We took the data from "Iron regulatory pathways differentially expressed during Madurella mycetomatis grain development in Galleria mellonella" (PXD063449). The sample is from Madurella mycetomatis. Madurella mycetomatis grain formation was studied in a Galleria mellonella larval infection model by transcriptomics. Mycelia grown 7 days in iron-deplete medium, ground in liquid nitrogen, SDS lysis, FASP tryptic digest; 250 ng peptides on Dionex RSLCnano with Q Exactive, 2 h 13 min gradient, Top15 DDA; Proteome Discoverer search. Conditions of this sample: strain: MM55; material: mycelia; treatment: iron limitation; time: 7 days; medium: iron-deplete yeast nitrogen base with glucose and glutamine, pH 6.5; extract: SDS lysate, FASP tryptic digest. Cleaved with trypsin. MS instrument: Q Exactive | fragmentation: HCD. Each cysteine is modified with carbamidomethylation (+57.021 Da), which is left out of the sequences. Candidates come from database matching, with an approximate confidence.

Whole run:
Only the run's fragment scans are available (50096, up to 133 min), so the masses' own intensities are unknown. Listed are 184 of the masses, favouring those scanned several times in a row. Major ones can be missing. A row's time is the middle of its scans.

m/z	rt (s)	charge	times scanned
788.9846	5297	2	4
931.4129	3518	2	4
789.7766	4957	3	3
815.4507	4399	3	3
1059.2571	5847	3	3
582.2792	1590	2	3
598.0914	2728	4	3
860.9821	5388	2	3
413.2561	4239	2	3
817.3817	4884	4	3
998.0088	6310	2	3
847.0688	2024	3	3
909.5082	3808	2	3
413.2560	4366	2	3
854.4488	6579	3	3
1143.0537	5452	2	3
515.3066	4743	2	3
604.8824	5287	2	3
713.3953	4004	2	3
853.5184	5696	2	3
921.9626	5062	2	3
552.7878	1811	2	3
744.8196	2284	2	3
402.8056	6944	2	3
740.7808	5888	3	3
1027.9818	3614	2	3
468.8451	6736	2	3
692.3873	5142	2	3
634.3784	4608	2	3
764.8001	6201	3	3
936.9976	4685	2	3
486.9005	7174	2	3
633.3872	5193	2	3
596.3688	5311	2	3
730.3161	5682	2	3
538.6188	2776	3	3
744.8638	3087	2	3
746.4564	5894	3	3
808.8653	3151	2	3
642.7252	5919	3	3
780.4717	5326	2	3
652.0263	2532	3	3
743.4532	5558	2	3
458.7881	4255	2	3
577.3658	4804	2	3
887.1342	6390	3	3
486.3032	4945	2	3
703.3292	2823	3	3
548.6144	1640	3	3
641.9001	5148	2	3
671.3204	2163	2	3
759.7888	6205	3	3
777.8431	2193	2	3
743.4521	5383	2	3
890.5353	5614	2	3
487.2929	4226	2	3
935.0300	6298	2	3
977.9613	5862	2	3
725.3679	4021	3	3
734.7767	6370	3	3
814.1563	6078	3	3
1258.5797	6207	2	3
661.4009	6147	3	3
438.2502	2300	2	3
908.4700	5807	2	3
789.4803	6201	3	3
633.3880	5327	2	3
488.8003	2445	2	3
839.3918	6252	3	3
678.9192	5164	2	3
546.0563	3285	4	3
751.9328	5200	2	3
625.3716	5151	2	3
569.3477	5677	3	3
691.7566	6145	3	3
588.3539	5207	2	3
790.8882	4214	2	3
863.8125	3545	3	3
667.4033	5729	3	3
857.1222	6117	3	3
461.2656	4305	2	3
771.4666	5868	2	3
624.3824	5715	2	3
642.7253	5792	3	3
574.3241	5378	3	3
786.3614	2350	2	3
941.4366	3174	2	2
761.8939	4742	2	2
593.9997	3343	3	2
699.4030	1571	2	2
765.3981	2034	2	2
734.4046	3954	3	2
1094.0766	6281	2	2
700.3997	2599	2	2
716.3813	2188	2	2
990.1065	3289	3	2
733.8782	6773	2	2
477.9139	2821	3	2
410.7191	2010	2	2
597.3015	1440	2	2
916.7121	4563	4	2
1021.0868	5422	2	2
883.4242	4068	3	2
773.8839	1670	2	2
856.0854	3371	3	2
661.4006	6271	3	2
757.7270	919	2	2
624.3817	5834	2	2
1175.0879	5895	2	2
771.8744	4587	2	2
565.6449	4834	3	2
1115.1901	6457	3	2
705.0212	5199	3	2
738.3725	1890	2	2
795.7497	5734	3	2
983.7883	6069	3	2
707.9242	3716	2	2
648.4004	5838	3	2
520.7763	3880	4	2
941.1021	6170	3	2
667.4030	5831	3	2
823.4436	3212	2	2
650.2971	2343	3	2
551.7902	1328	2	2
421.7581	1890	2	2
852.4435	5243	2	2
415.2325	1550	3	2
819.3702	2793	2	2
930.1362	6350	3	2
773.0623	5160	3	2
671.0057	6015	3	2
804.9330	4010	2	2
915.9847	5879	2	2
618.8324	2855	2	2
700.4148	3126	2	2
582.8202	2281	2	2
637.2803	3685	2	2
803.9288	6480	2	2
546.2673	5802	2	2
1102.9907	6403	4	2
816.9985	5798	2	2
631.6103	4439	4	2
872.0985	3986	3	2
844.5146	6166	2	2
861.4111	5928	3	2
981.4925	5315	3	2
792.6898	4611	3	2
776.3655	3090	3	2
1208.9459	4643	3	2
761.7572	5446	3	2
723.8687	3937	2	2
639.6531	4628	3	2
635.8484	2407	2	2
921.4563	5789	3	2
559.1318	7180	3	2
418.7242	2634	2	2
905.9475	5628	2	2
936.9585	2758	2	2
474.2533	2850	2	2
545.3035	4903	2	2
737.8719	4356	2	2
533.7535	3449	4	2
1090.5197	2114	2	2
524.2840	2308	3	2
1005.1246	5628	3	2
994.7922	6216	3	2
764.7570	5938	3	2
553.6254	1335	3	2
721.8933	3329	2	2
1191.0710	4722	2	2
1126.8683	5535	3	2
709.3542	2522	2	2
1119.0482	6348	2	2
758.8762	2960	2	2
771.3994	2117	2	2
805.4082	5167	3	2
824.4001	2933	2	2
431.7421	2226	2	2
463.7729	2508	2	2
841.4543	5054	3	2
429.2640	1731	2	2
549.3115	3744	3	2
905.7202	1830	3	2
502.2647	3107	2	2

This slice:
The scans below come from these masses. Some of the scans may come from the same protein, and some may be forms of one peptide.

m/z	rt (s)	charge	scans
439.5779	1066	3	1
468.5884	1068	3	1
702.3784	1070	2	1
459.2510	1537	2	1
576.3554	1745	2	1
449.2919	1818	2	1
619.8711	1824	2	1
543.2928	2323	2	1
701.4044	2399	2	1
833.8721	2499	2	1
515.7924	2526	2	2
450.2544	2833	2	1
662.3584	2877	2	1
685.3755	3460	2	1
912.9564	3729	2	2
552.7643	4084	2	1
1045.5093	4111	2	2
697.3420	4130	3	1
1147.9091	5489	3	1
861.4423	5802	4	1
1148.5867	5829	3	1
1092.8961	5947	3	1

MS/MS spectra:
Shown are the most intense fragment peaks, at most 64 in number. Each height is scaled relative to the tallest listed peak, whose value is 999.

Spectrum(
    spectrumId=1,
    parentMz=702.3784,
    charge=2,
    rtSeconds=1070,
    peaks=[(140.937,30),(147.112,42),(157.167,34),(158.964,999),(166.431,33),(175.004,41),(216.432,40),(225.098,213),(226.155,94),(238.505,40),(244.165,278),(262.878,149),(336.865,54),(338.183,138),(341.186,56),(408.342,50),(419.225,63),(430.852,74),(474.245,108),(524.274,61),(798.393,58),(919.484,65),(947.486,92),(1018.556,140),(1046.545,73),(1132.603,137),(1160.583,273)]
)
Fragment ions:
147.11	y1
244.17	y2
225.10	b2
338.18	b3
947.49	b9
474.25	b9 2+
1046.55	b10
1160.58	b11
226.16	y2-H2O
341.19	y3-NH3
919.48	a9
1018.56	a10
1132.60	a11
Proposed sequence: SHLGRPNGQVNPK
Est. probability: 0.99

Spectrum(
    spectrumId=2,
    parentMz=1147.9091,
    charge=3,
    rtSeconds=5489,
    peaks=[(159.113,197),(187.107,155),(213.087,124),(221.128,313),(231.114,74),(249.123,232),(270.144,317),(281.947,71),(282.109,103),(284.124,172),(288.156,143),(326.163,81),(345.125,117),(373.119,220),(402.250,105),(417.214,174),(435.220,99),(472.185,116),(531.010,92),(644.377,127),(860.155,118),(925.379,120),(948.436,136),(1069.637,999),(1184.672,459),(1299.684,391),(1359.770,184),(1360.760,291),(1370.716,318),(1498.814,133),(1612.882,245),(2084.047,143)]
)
Fragment ions:
402.25	y3
644.38	y5
1069.64	y10
1184.67	y11
1299.68	y12
1370.72	y13
1498.81	y14
1612.88	y15
187.11	b2
288.16	b3
435.22	b4
270.14	b3-H2O
417.21	b4-H2O
159.11	a2
213.09	internal-PD
221.13	internal-TF-CO
231.11	internal-TF-H2O
249.12	internal-TF
284.12	internal-APD
373.12	internal-PDC
472.19	internal-PDCV
Proposed sequence: SVTFAPDCVGPEVEEIVNKADN(deam)GGVVLLENLR
Est. probability: 0.90

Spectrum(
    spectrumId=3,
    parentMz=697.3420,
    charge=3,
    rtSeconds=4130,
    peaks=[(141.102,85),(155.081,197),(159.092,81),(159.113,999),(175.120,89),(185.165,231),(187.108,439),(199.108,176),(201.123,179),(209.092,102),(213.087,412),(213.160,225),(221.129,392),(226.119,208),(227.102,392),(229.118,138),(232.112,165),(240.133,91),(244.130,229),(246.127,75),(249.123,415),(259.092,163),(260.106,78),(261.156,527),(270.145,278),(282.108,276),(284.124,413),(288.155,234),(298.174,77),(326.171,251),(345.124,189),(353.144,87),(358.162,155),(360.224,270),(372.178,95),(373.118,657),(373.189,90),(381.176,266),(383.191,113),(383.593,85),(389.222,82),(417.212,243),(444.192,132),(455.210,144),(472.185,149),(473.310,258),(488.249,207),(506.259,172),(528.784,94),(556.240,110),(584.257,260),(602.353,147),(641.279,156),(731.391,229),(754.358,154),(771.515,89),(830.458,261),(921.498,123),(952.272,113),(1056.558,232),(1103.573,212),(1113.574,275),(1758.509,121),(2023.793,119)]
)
Fragment ions:
261.16	y2
360.22	y3
473.31	y4
602.35	y5
731.39	y6
830.46	y7
1056.56	y9
528.78	y9 2+
1113.57	y10
187.11	b2
288.16	b3
506.26	b5
244.13	y2-NH3
270.15	b3-H2O
417.21	b4-H2O
488.25	b5-H2O
159.11	a2
284.12	internal-APD
326.17	internal-PEV
358.16	internal-EVE
372.18	internal-EEI
373.12	internal-PDC
383.19	internal-VGPE
455.21	internal-PEVE
472.19	internal-PDCV
584.26	internal-PEVEE
Proposed sequence: SVTFAPDCVGPEVEEIVNK
Est. probability: 0.99

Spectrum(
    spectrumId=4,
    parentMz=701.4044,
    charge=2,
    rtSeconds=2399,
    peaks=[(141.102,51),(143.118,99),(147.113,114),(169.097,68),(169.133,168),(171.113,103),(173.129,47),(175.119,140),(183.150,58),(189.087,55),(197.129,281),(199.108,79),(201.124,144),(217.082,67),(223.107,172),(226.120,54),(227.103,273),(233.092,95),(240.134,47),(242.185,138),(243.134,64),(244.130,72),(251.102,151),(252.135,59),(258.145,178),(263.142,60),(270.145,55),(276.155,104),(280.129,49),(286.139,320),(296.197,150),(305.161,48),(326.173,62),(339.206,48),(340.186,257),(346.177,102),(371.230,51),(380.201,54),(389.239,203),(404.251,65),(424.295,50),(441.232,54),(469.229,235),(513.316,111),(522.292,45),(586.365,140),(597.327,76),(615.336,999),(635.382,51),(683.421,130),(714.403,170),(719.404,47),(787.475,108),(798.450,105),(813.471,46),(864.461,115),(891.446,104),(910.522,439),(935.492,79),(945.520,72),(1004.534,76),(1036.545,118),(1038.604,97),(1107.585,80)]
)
Fragment ions:
147.11	y1
276.16	y2
389.24	y3
615.34	y5
714.40	y6
813.47	y7
910.52	y8
251.10	b2
787.48	b7
258.15	y2-H2O
371.23	y3-H2O
597.33	y5-H2O
233.09	b2-H2O
346.18	b3-H2O
223.11	a2
296.20	internal-PVV
326.17	internal-VPE
340.19	internal-PEL
424.30	internal-KPVV
469.23	internal-PELE
522.29	internal-PVVPE
Proposed sequence: YSLKPVVPELEK
Est. probability: 0.99

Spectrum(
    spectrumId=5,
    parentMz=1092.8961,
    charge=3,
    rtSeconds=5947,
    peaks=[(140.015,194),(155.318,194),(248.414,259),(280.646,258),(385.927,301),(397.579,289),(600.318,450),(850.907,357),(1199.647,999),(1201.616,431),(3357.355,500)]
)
Fragment ions:
1199.65	y11
600.32	y11 2+
1201.62	y23 2+
Proposed sequence: LVAGGEMSQSTYTGPGELLLAPPMLGDITSLR selected as M+2
Est. probability: 0.60

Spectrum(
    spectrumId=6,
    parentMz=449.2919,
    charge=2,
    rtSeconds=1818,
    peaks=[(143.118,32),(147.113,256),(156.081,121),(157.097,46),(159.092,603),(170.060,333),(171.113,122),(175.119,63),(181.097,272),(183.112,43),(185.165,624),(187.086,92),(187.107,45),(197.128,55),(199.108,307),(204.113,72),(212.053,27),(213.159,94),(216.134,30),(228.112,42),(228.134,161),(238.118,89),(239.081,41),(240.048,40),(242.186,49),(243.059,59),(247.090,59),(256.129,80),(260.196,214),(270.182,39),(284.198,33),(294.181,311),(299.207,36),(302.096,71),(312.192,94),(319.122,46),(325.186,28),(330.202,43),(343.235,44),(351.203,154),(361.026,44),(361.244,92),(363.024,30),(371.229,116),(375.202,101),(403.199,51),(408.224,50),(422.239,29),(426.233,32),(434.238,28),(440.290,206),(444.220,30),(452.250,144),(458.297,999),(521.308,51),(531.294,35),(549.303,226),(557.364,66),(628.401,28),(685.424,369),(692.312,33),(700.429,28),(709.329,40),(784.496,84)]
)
Fragment ions:
147.11	y1
260.20	y2
361.24	y3
458.30	y4
557.36	y5
628.40	y6
685.42	y7
784.50	y8
213.16	b2
270.18	b3
440.29	b5
343.24	y3-H2O
185.17	a2
242.19	a3
143.12	internal-AV-CO
157.10	internal-VG
171.11	internal-AV
181.10	internal-PT-H2O
197.13	internal-VP
199.11	internal-PT
228.13	internal-VGA
294.18	internal-PTI-H2O
312.19	internal-PTI
325.19	internal-GAVP
Proposed sequence: IVGAVPTIK
Est. probability: 0.99

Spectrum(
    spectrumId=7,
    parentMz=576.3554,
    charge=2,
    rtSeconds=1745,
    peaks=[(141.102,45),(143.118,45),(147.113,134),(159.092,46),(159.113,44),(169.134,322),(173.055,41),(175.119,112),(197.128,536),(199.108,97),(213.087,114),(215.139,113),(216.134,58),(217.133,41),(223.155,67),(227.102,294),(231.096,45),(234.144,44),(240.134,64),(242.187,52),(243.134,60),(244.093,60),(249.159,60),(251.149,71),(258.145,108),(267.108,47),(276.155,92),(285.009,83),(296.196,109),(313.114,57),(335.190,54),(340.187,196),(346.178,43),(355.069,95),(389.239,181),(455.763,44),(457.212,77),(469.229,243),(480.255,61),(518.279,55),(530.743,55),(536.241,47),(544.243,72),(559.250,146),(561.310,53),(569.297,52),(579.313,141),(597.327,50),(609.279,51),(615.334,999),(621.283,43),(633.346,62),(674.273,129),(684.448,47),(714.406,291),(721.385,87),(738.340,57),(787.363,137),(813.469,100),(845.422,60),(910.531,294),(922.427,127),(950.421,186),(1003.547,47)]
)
Relative to scan 4, this peptide measures about 250.10 Da lighter. Shared peaks include that scan's y1, y2, y3, y5, y6, y7 and y8.
Fragment ions:
147.11	y1
276.16	y2
389.24	y3
518.28	y4
615.33	y5
714.41	y6
813.47	y7
910.53	y8
455.76	y8 2+
242.19	b2
258.15	y2-H2O
597.33	y5-H2O
296.20	internal-PVV
340.19	internal-PEL
469.23	internal-PELE
Proposed sequence: LKPVVPELEK
Est. probability: 0.99

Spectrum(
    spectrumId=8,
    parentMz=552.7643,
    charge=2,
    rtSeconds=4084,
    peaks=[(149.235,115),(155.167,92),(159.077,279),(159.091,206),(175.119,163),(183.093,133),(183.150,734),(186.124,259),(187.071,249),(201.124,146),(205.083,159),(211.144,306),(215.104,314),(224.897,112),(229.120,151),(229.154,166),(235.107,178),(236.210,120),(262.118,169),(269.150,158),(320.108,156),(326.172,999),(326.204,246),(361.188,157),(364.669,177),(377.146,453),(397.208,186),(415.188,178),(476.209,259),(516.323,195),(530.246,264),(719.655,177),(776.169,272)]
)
Fragment ions:
205.08	y2
320.11	y3
530.25	y5
215.10	b2
476.21	b4
187.07	y2-H2O
415.19	y4-H2O
Proposed sequence: VDFNVPLDAD
Est. probability: 0.99

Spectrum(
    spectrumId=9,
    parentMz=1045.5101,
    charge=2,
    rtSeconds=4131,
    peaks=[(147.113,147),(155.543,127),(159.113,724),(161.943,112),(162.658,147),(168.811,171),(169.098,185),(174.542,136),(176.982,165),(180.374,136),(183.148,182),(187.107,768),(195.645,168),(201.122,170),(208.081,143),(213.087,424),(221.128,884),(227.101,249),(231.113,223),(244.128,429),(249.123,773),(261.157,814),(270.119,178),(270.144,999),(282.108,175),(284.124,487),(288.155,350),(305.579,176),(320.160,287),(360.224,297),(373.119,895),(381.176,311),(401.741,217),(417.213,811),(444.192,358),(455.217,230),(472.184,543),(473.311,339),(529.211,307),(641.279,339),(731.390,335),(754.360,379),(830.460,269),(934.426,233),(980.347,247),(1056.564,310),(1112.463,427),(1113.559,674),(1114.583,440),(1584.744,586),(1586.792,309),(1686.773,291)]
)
The same neutral mass as scan 3, in a different charge state and at about the same time. Recurring here: scan 3's b3, y2, y3, y4, y6, y7, y9 and y10.
Fragment ions:
147.11	y1
261.16	y2
360.22	y3
473.31	y4
731.39	y6
830.46	y7
1056.56	y9
1113.56	y10
1584.74	y14
187.11	b2
288.16	b3
244.13	y2-NH3
169.10	b2-H2O
270.14	b3-H2O
417.21	b4-H2O
159.11	a2
201.12	internal-VT
213.09	internal-PD
221.13	internal-TF-CO
227.10	internal-PE
231.11	internal-TF-H2O
249.12	internal-TF
284.12	internal-APD
320.16	internal-TFA
373.12	internal-PDC
472.18	internal-PDCV
529.21	internal-PDCVG
Proposed sequence: SVTFAPDCVGPEVEEIVNK
Est. probability: 0.99

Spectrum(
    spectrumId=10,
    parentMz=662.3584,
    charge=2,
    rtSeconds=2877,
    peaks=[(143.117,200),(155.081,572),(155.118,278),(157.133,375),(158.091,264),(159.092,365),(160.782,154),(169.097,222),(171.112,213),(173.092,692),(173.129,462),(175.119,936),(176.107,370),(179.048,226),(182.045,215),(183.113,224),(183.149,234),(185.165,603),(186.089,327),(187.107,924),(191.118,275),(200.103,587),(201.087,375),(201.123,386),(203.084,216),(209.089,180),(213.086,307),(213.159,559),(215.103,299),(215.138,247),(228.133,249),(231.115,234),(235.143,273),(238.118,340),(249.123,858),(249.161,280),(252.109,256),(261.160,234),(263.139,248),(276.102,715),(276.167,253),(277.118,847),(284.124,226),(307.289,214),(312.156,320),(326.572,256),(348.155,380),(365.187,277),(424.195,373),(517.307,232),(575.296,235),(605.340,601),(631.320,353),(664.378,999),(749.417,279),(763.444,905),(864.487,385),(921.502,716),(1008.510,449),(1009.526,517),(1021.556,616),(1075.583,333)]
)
Fragment ions:
175.12	y1
276.17	y2
517.31	y4
664.38	y5
763.44	y6
864.49	y7
921.50	y8
1075.58	y10
249.12	b2
158.09	y1-NH3
231.12	b2-H2O
Proposed sequence: FTGPGTVFIQTR
Est. probability: 0.99

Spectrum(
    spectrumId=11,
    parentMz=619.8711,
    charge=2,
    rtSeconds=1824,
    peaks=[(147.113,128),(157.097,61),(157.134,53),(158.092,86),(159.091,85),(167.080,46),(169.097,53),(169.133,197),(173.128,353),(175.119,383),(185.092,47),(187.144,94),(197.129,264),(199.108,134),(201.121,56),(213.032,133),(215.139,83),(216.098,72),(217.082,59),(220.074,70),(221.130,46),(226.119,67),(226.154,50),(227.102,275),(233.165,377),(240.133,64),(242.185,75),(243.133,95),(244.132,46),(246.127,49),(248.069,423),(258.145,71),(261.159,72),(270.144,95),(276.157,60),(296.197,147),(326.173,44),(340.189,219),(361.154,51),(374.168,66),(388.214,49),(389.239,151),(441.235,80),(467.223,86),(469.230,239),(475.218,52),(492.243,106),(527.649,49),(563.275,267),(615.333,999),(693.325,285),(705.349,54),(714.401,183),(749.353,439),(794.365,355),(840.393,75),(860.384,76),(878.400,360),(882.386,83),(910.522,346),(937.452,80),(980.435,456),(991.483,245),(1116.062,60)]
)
Against scan 7, the neutral mass is about 87.03 Da heavier. Recurring here: scan 7's y1, y2, y3, y5, y6 and y8.
Fragment ions:
147.11	y1
276.16	y2
389.24	y3
615.33	y5
714.40	y6
910.52	y8
201.12	b2
258.15	y2-H2O
173.13	a2
296.20	internal-PVV
326.17	internal-VPE
340.19	internal-PEL
469.23	internal-PELE
Proposed sequence: SLKPVVPELEK
Est. probability: 0.99

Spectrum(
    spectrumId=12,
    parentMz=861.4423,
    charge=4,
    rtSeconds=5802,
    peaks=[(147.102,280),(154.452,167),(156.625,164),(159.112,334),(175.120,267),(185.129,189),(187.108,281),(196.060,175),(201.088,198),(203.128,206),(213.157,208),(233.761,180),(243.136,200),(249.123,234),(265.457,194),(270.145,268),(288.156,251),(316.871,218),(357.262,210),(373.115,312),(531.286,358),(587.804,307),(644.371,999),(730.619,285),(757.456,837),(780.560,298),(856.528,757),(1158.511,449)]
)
Fragment ions:
175.12	y1
531.29	y4
644.37	y5
757.46	y6
856.53	y7
187.11	b2
288.16	b3
270.15	b3-H2O
159.11	a2
243.14	internal-EI
249.12	internal-TF
373.12	internal-PDC
Proposed sequence: SVTFAPDCVGPEVEEIVNKADNGGVVLLENLR selected as M+2
Est. probability: 0.55

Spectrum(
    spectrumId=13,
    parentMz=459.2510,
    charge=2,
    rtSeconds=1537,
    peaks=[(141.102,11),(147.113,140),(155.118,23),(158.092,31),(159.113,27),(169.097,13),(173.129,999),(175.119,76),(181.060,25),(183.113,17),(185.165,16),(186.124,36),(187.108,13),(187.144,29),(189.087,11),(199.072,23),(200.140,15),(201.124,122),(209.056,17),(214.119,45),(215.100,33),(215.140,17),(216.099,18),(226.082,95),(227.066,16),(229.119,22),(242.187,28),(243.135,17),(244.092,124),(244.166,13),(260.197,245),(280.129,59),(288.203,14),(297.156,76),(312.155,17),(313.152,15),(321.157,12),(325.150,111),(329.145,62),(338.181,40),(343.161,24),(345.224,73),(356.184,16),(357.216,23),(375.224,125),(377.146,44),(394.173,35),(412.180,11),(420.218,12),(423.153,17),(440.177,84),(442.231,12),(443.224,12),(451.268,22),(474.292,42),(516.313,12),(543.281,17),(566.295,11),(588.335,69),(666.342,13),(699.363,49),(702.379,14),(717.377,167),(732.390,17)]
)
Fragment ions:
147.11	y1
260.20	y2
375.22	y3
474.29	y4
588.34	y5
717.38	y6
201.12	b2
543.28	b5
242.19	y2-H2O
357.22	y3-H2O
699.36	y6-H2O
183.11	b2-H2O
312.16	b3-H2O
173.13	a2
186.12	internal-NV-CO
214.12	internal-NV
215.14	internal-IE-CO
216.10	internal-EN-CO
226.08	internal-EN-H2O
229.12	internal-DL
243.14	internal-IE
244.09	internal-EN
325.15	internal-ENV-H2O
329.15	internal-NVD
343.16	internal-ENV
442.23	internal-NVDL
Proposed sequence: SIENVDLK
Est. probability: 0.99

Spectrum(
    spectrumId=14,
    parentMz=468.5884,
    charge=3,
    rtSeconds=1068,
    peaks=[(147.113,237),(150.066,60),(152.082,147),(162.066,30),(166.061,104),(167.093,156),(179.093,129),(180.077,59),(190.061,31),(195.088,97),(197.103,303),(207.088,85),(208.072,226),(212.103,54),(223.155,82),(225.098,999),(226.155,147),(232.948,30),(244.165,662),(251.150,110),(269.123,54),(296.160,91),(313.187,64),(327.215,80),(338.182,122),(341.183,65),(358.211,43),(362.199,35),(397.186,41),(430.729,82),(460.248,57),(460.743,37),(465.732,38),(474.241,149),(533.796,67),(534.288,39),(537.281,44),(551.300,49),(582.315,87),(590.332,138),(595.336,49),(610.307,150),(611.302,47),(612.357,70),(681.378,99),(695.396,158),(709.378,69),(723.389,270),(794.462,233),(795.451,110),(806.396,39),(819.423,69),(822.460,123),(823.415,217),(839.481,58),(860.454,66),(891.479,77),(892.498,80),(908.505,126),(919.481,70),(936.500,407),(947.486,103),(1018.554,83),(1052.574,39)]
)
The same neutral mass as scan 1, at another charge and at about the same time. The peaks in common include scan 1's b2, b3, b9, b9 2+, y1 and y2.
Fragment ions:
147.11	y1
244.17	y2
358.21	y3
533.80	y10 2+
590.33	y11 2+
225.10	b2
338.18	b3
551.30	b5
819.42	b8
947.49	b9
474.24	b9 2+
226.16	y2-H2O
341.18	y3-NH3
207.09	b2-H2O
534.29	b5-NH3
465.73	b9-NH3 2+
197.10	a2
919.48	a9
269.12	internal-PNG
327.22	internal-LGR
397.19	internal-PNGQ
Proposed sequence: SHLGRPNGQVNPK
Est. probability: 0.99

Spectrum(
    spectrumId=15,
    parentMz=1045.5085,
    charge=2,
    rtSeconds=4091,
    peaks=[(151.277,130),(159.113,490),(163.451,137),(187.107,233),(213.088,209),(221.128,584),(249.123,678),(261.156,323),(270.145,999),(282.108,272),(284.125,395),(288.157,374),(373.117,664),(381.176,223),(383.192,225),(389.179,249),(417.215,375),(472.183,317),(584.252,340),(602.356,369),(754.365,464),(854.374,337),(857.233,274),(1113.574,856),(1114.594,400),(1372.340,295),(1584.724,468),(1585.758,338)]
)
The same neutral mass as scan 3, at another charge. Shared peaks include scan 3's b2, b3, y2, y5 and y10.
Fragment ions:
261.16	y2
602.36	y5
1113.57	y10
187.11	b2
288.16	b3
270.15	b3-H2O
417.22	b4-H2O
159.11	a2
284.13	internal-APD
373.12	internal-PDC
383.19	internal-VGPE
472.18	internal-PDCV
Proposed sequence: SVTFAPDCVGPEVEEIVNK
Est. probability: 0.90

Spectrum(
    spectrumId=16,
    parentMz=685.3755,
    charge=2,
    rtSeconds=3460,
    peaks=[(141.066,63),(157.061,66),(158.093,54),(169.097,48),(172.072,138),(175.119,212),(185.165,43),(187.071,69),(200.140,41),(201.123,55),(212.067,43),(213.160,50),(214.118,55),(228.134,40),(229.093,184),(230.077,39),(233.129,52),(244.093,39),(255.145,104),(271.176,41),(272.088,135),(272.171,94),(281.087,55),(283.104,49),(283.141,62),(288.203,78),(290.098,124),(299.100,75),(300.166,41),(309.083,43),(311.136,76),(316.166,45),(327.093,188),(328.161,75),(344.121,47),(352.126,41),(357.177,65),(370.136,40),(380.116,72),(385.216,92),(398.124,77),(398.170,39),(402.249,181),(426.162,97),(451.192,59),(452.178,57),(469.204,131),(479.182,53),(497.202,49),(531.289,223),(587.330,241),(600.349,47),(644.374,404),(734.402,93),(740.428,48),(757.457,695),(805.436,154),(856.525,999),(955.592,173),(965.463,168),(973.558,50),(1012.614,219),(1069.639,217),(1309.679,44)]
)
Against scan 2, this peptide measures about 2071.97 Da lighter. The peaks in common include that scan's y3, y5 and y10.
Fragment ions:
175.12	y1
288.20	y2
402.25	y3
531.29	y4
644.37	y5
757.46	y6
856.53	y7
955.59	y8
1012.61	y9
1069.64	y10
187.07	b2
158.09	y1-NH3
271.18	y2-NH3
385.22	y3-NH3
740.43	y6-NH3
283.10	b3-H2O
497.20	b6-NH3
172.07	internal-NG
185.17	internal-VL-CO
200.14	internal-NL-CO
213.16	internal-VL
214.12	internal-GGV
228.13	internal-NL
229.09	internal-NGG
230.08	internal-DN
244.09	internal-EN
328.16	internal-NGGV
344.12	internal-DNGG
357.18	internal-LEN
Proposed sequence: ADNGGVVLLENLR
Est. probability: 0.99

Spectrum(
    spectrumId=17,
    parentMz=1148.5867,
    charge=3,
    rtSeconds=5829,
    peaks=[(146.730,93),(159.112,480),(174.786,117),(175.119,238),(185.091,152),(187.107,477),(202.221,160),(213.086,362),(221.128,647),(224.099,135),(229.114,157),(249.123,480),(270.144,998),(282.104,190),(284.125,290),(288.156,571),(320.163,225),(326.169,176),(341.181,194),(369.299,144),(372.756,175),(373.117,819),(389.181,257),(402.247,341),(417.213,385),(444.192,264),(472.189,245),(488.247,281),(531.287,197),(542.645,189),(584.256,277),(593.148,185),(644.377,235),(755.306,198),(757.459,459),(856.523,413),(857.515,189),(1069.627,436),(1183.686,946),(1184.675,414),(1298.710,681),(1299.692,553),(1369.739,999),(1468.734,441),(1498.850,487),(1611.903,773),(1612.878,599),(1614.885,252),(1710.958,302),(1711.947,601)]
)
Fragment ions:
175.12	y1
402.25	y3
531.29	y4
644.38	y5
757.46	y6
856.52	y7
1069.63	y10
1183.69	y11
1298.71	y12
1369.74	y13
1611.90	y15
1710.96	y16
187.11	b2
288.16	b3
270.14	b3-H2O
417.21	b4-H2O
488.25	b5-H2O
159.11	a2
185.09	internal-PD-CO
213.09	internal-PD
221.13	internal-TF-CO
249.12	internal-TF
284.13	internal-APD
320.16	internal-TFA
326.17	internal-PEV
373.12	internal-PDC
472.19	internal-PDCV
584.26	internal-PEVEE
Proposed sequence: SVTFAPDCVGPEVEEIVNKADNGGVVLLENLR selected as M+3
Est. probability: 0.80
Other contenders: SVTFAPDCVGPEVEEIVN(deam)KADNGGVVLLENLR selected as M+2 (prob. 0.05); SVTFAPDCVGPEVEEIVNKADN(deam)GGVVLLENLR selected as M+2 (prob. 0.05)

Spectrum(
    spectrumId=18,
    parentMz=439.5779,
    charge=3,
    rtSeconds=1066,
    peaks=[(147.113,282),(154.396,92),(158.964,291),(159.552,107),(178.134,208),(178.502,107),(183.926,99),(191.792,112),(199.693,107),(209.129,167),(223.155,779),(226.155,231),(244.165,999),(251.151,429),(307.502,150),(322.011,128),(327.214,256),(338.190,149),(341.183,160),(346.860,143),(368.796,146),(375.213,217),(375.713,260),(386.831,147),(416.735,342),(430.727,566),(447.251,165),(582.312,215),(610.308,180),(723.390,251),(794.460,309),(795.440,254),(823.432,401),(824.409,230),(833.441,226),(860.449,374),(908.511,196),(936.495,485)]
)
Against scan 1, this peptide measures about 87.03 Da lighter. Shared peaks include scan 1's y1 and y2. Moved by the same mass, divided by the ion's charge: scan 1's b3 to 251.15 (b2 here), b9 to 860.45 (b8 here), b9 2+ to 430.73 (b8 2+ here).
Fragment ions:
147.11	y1
244.17	y2
251.15	b2
338.19	b6 2+
860.45	b8
430.73	b8 2+
226.16	y2-H2O
341.18	y3-NH3
447.25	b4-NH3
223.16	a2
327.21	internal-LGR
Proposed sequence: HLGRPNGQVNPK
Est. probability: 0.85

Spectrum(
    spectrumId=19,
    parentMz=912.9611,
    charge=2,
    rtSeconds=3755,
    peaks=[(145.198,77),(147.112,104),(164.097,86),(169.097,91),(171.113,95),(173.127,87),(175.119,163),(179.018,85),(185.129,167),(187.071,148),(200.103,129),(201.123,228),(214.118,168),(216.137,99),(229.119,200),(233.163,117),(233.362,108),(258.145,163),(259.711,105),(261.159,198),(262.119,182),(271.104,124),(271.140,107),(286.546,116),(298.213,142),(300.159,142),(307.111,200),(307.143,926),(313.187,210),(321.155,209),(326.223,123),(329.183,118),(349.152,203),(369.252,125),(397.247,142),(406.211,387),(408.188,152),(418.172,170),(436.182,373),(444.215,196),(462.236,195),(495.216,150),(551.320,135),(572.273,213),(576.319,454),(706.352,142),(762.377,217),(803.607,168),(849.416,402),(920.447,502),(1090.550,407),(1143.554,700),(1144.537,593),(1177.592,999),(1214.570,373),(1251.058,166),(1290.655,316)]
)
Fragment ions:
147.11	y1
307.14	y2
406.21	y3
576.32	y5
762.38	y7
849.42	y8
920.45	y9
1090.55	y11
1177.59	y12
1290.66	y13
169.10	b2-H2O
258.15	internal-ISG
262.12	internal-GGF
329.18	internal-SGLA
349.15	internal-SGGF
Proposed sequence: VSSGGFISGLASGEGLVCK
Est. probability: 0.99

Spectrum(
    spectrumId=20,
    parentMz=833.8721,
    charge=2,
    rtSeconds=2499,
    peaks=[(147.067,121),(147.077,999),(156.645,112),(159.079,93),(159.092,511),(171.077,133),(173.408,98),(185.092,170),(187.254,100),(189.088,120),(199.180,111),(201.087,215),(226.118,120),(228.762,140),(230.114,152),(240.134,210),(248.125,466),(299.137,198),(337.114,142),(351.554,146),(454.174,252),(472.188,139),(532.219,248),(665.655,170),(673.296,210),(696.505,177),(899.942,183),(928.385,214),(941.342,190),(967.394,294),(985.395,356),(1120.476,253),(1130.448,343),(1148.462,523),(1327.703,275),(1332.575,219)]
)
Fragment ions:
147.08	y1
248.13	y2
928.39	b8
985.40	b9
1148.46	b10
1332.58	b12
230.11	y2-H2O
472.19	b4-H2O
967.39	b9-H2O
1130.45	b10-H2O
189.09	a2
1120.48	a10
159.09	imm. W
Proposed sequence: ESWSVSHDGYLASTQ
Est. probability: 0.90

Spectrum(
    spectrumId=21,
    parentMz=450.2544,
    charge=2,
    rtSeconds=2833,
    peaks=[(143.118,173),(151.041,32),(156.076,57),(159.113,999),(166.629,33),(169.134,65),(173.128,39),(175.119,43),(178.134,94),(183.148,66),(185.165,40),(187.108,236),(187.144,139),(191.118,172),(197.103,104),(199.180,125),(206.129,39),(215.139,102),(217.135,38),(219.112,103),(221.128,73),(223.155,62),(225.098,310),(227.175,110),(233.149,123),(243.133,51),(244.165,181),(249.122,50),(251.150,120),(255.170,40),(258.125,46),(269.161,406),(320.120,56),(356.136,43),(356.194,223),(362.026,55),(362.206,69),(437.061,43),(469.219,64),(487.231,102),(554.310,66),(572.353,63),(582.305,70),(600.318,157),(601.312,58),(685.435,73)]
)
Fragment ions:
269.16	y2
356.19	y3
487.23	y4
600.32	y5
187.11	b2
251.15	y2-H2O
469.22	y4-H2O
582.31	y5-H2O
159.11	a2
197.10	internal-SH-CO
199.18	internal-IL-CO
225.10	internal-SH
227.18	internal-IL
Proposed sequence: SVILMSHL
Est. probability: 0.99

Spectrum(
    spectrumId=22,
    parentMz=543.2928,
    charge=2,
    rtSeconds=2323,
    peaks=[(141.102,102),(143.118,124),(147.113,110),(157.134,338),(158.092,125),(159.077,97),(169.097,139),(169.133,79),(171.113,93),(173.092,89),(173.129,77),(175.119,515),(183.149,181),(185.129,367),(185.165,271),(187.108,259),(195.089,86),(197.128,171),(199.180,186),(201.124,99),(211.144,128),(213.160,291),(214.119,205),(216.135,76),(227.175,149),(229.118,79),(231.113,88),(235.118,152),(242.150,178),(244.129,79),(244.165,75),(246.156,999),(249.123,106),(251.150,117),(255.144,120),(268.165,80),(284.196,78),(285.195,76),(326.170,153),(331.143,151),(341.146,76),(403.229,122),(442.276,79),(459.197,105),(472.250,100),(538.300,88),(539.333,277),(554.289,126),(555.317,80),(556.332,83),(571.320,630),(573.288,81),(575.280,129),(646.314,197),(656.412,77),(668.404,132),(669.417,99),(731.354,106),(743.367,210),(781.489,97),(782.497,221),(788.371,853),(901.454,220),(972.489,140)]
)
Fragment ions:
175.12	y1
246.16	y2
571.32	y5
731.35	y6
788.37	y7
901.45	y8
972.49	y9
185.13	b2
158.09	y1-NH3
554.29	y5-NH3
157.13	a2
242.15	internal-AIG
326.17	internal-PLD
331.14	internal-IGC
Proposed sequence: LAIGCPLDAR
Est. probability: 0.99

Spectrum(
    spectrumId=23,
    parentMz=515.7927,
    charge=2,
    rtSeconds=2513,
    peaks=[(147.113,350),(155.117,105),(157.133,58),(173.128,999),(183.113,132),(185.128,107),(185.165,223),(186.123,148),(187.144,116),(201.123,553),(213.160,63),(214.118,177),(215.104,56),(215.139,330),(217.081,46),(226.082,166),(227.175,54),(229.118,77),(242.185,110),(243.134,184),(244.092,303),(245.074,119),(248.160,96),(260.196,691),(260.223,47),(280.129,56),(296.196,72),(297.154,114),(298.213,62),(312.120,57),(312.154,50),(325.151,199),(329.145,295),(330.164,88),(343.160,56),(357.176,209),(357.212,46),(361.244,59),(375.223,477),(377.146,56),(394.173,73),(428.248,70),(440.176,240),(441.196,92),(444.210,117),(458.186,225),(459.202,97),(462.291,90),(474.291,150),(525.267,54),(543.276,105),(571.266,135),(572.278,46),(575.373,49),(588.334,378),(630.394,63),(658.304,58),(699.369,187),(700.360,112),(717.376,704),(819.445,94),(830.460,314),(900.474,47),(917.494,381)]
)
Compared with scan 13, the neutral mass is about 113.08 Da heavier. The peaks in common include scan 13's y1, y2, y3, y4, y5 and y6.
Fragment ions:
147.11	y1
260.20	y2
375.22	y3
474.29	y4
588.33	y5
717.38	y6
830.46	y7
917.49	y8
201.12	b2
242.19	y2-H2O
357.21	y3-H2O
699.37	y6-H2O
900.47	y8-NH3
183.11	b2-H2O
296.20	b3-H2O
173.13	a2
186.12	internal-NV-CO
214.12	internal-NV
215.10	internal-VD
215.14	internal-IE-CO
226.08	internal-EN-H2O
229.12	internal-DL
243.13	internal-IE
244.09	internal-EN
312.15	internal-SIE-H2O
325.15	internal-ENV-H2O
329.15	internal-NVD
330.16	internal-SIE
343.16	internal-ENV
357.18	internal-IEN
444.21	internal-SIEN
458.19	internal-ENVD
Proposed sequence: LSIENVDLK
Est. probability: 0.99

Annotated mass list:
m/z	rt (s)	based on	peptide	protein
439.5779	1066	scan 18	HLGRPNGQVNPK	Phosphoglycerate kinase (A0A175W3X8)
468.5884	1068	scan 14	SHLGRPNGQVNPK	Phosphoglycerate kinase (A0A175W3X8)
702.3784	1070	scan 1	SHLGRPNGQVNPK	Phosphoglycerate kinase (A0A175W3X8)
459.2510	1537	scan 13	SIENVDLK	Phosphoglycerate kinase (A0A175W3X8)
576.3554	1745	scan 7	LKPVVPELEK	Phosphoglycerate kinase (A0A175W3X8)
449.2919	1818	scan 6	IVGAVPTIK	Phosphoglycerate kinase (A0A175W3X8)
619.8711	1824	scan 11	SLKPVVPELEK	Phosphoglycerate kinase (A0A175W3X8)
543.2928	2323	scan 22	LAIGCPLDAR	Altered inheritance of mitochondria protein 24, mitochondrial (A0A175VNR3)
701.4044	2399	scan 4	YSLKPVVPELEK	Phosphoglycerate kinase (A0A175W3X8)
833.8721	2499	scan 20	ESWSVSHDGYLASTQ	Altered inheritance of mitochondria protein 24, mitochondrial (A0A175VNR3)
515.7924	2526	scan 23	LSIENVDLK	Phosphoglycerate kinase (A0A175W3X8)
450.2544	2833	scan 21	SVILMSHL	Phosphoglycerate kinase (A0A175W3X8)
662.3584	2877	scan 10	FTGPGTVFIQTR	Altered inheritance of mitochondria protein 24, mitochondrial (A0A175VNR3)
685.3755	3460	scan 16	ADNGGVVLLENLR	Phosphoglycerate kinase (A0A175W3X8)
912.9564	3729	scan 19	VSSGGFISGLASGEGLVCK	Altered inheritance of mitochondria protein 24, mitochondrial (A0A175VNR3)
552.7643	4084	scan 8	VDFNVPLDAD	Phosphoglycerate kinase (A0A175W3X8)
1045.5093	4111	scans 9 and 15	SVTFAPDCVGPEVEEIVNK	Phosphoglycerate kinase (A0A175W3X8)
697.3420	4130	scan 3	SVTFAPDCVGPEVEEIVNK	Phosphoglycerate kinase (A0A175W3X8)
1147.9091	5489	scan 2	SVTFAPDCVGPEVEEIVNKADN(deam)GGVVLLENLR	Phosphoglycerate kinase (A0A175W3X8)
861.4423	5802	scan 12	SVTFAPDCVGPEVEEIVNKADNGGVVLLENLR selected as M+2 (uncertain)	Phosphoglycerate kinase (A0A175W3X8), if the peptide is right
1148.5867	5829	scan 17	SVTFAPDCVGPEVEEIVNKADNGGVVLLENLR selected as M+3 (uncertain)	Phosphoglycerate kinase (A0A175W3X8)
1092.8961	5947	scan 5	LVAGGEMSQSTYTGPGELLLAPPMLGDITSLR selected as M+2 (uncertain)	Altered inheritance of mitochondria protein 24, mitochondrial (A0A175VNR3), if the peptide is right

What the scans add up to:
- Scans 1, 2, 3, 4, 6, 7, 8, 9, 11, 13, 14, 15, 16, 17, 18, 21 and 23: 13 peptides of Phosphoglycerate kinase (MMYC01_206016, A0A175W3X8). These scans cover residues 7-15, 23-32, 41-49, 58-87 and 92-123 of its 418 residues. Scan 12 may belong here too.
- Scans 10, 19, 20 and 22: 4 peptides of Altered inheritance of mitochondria protein 24, mitochondrial (MMYC01_210362, A0A175VNR3). These scans cover residues 212-221, 281-295 and 365-395 of its 411 residues. Scan 5 may belong here too.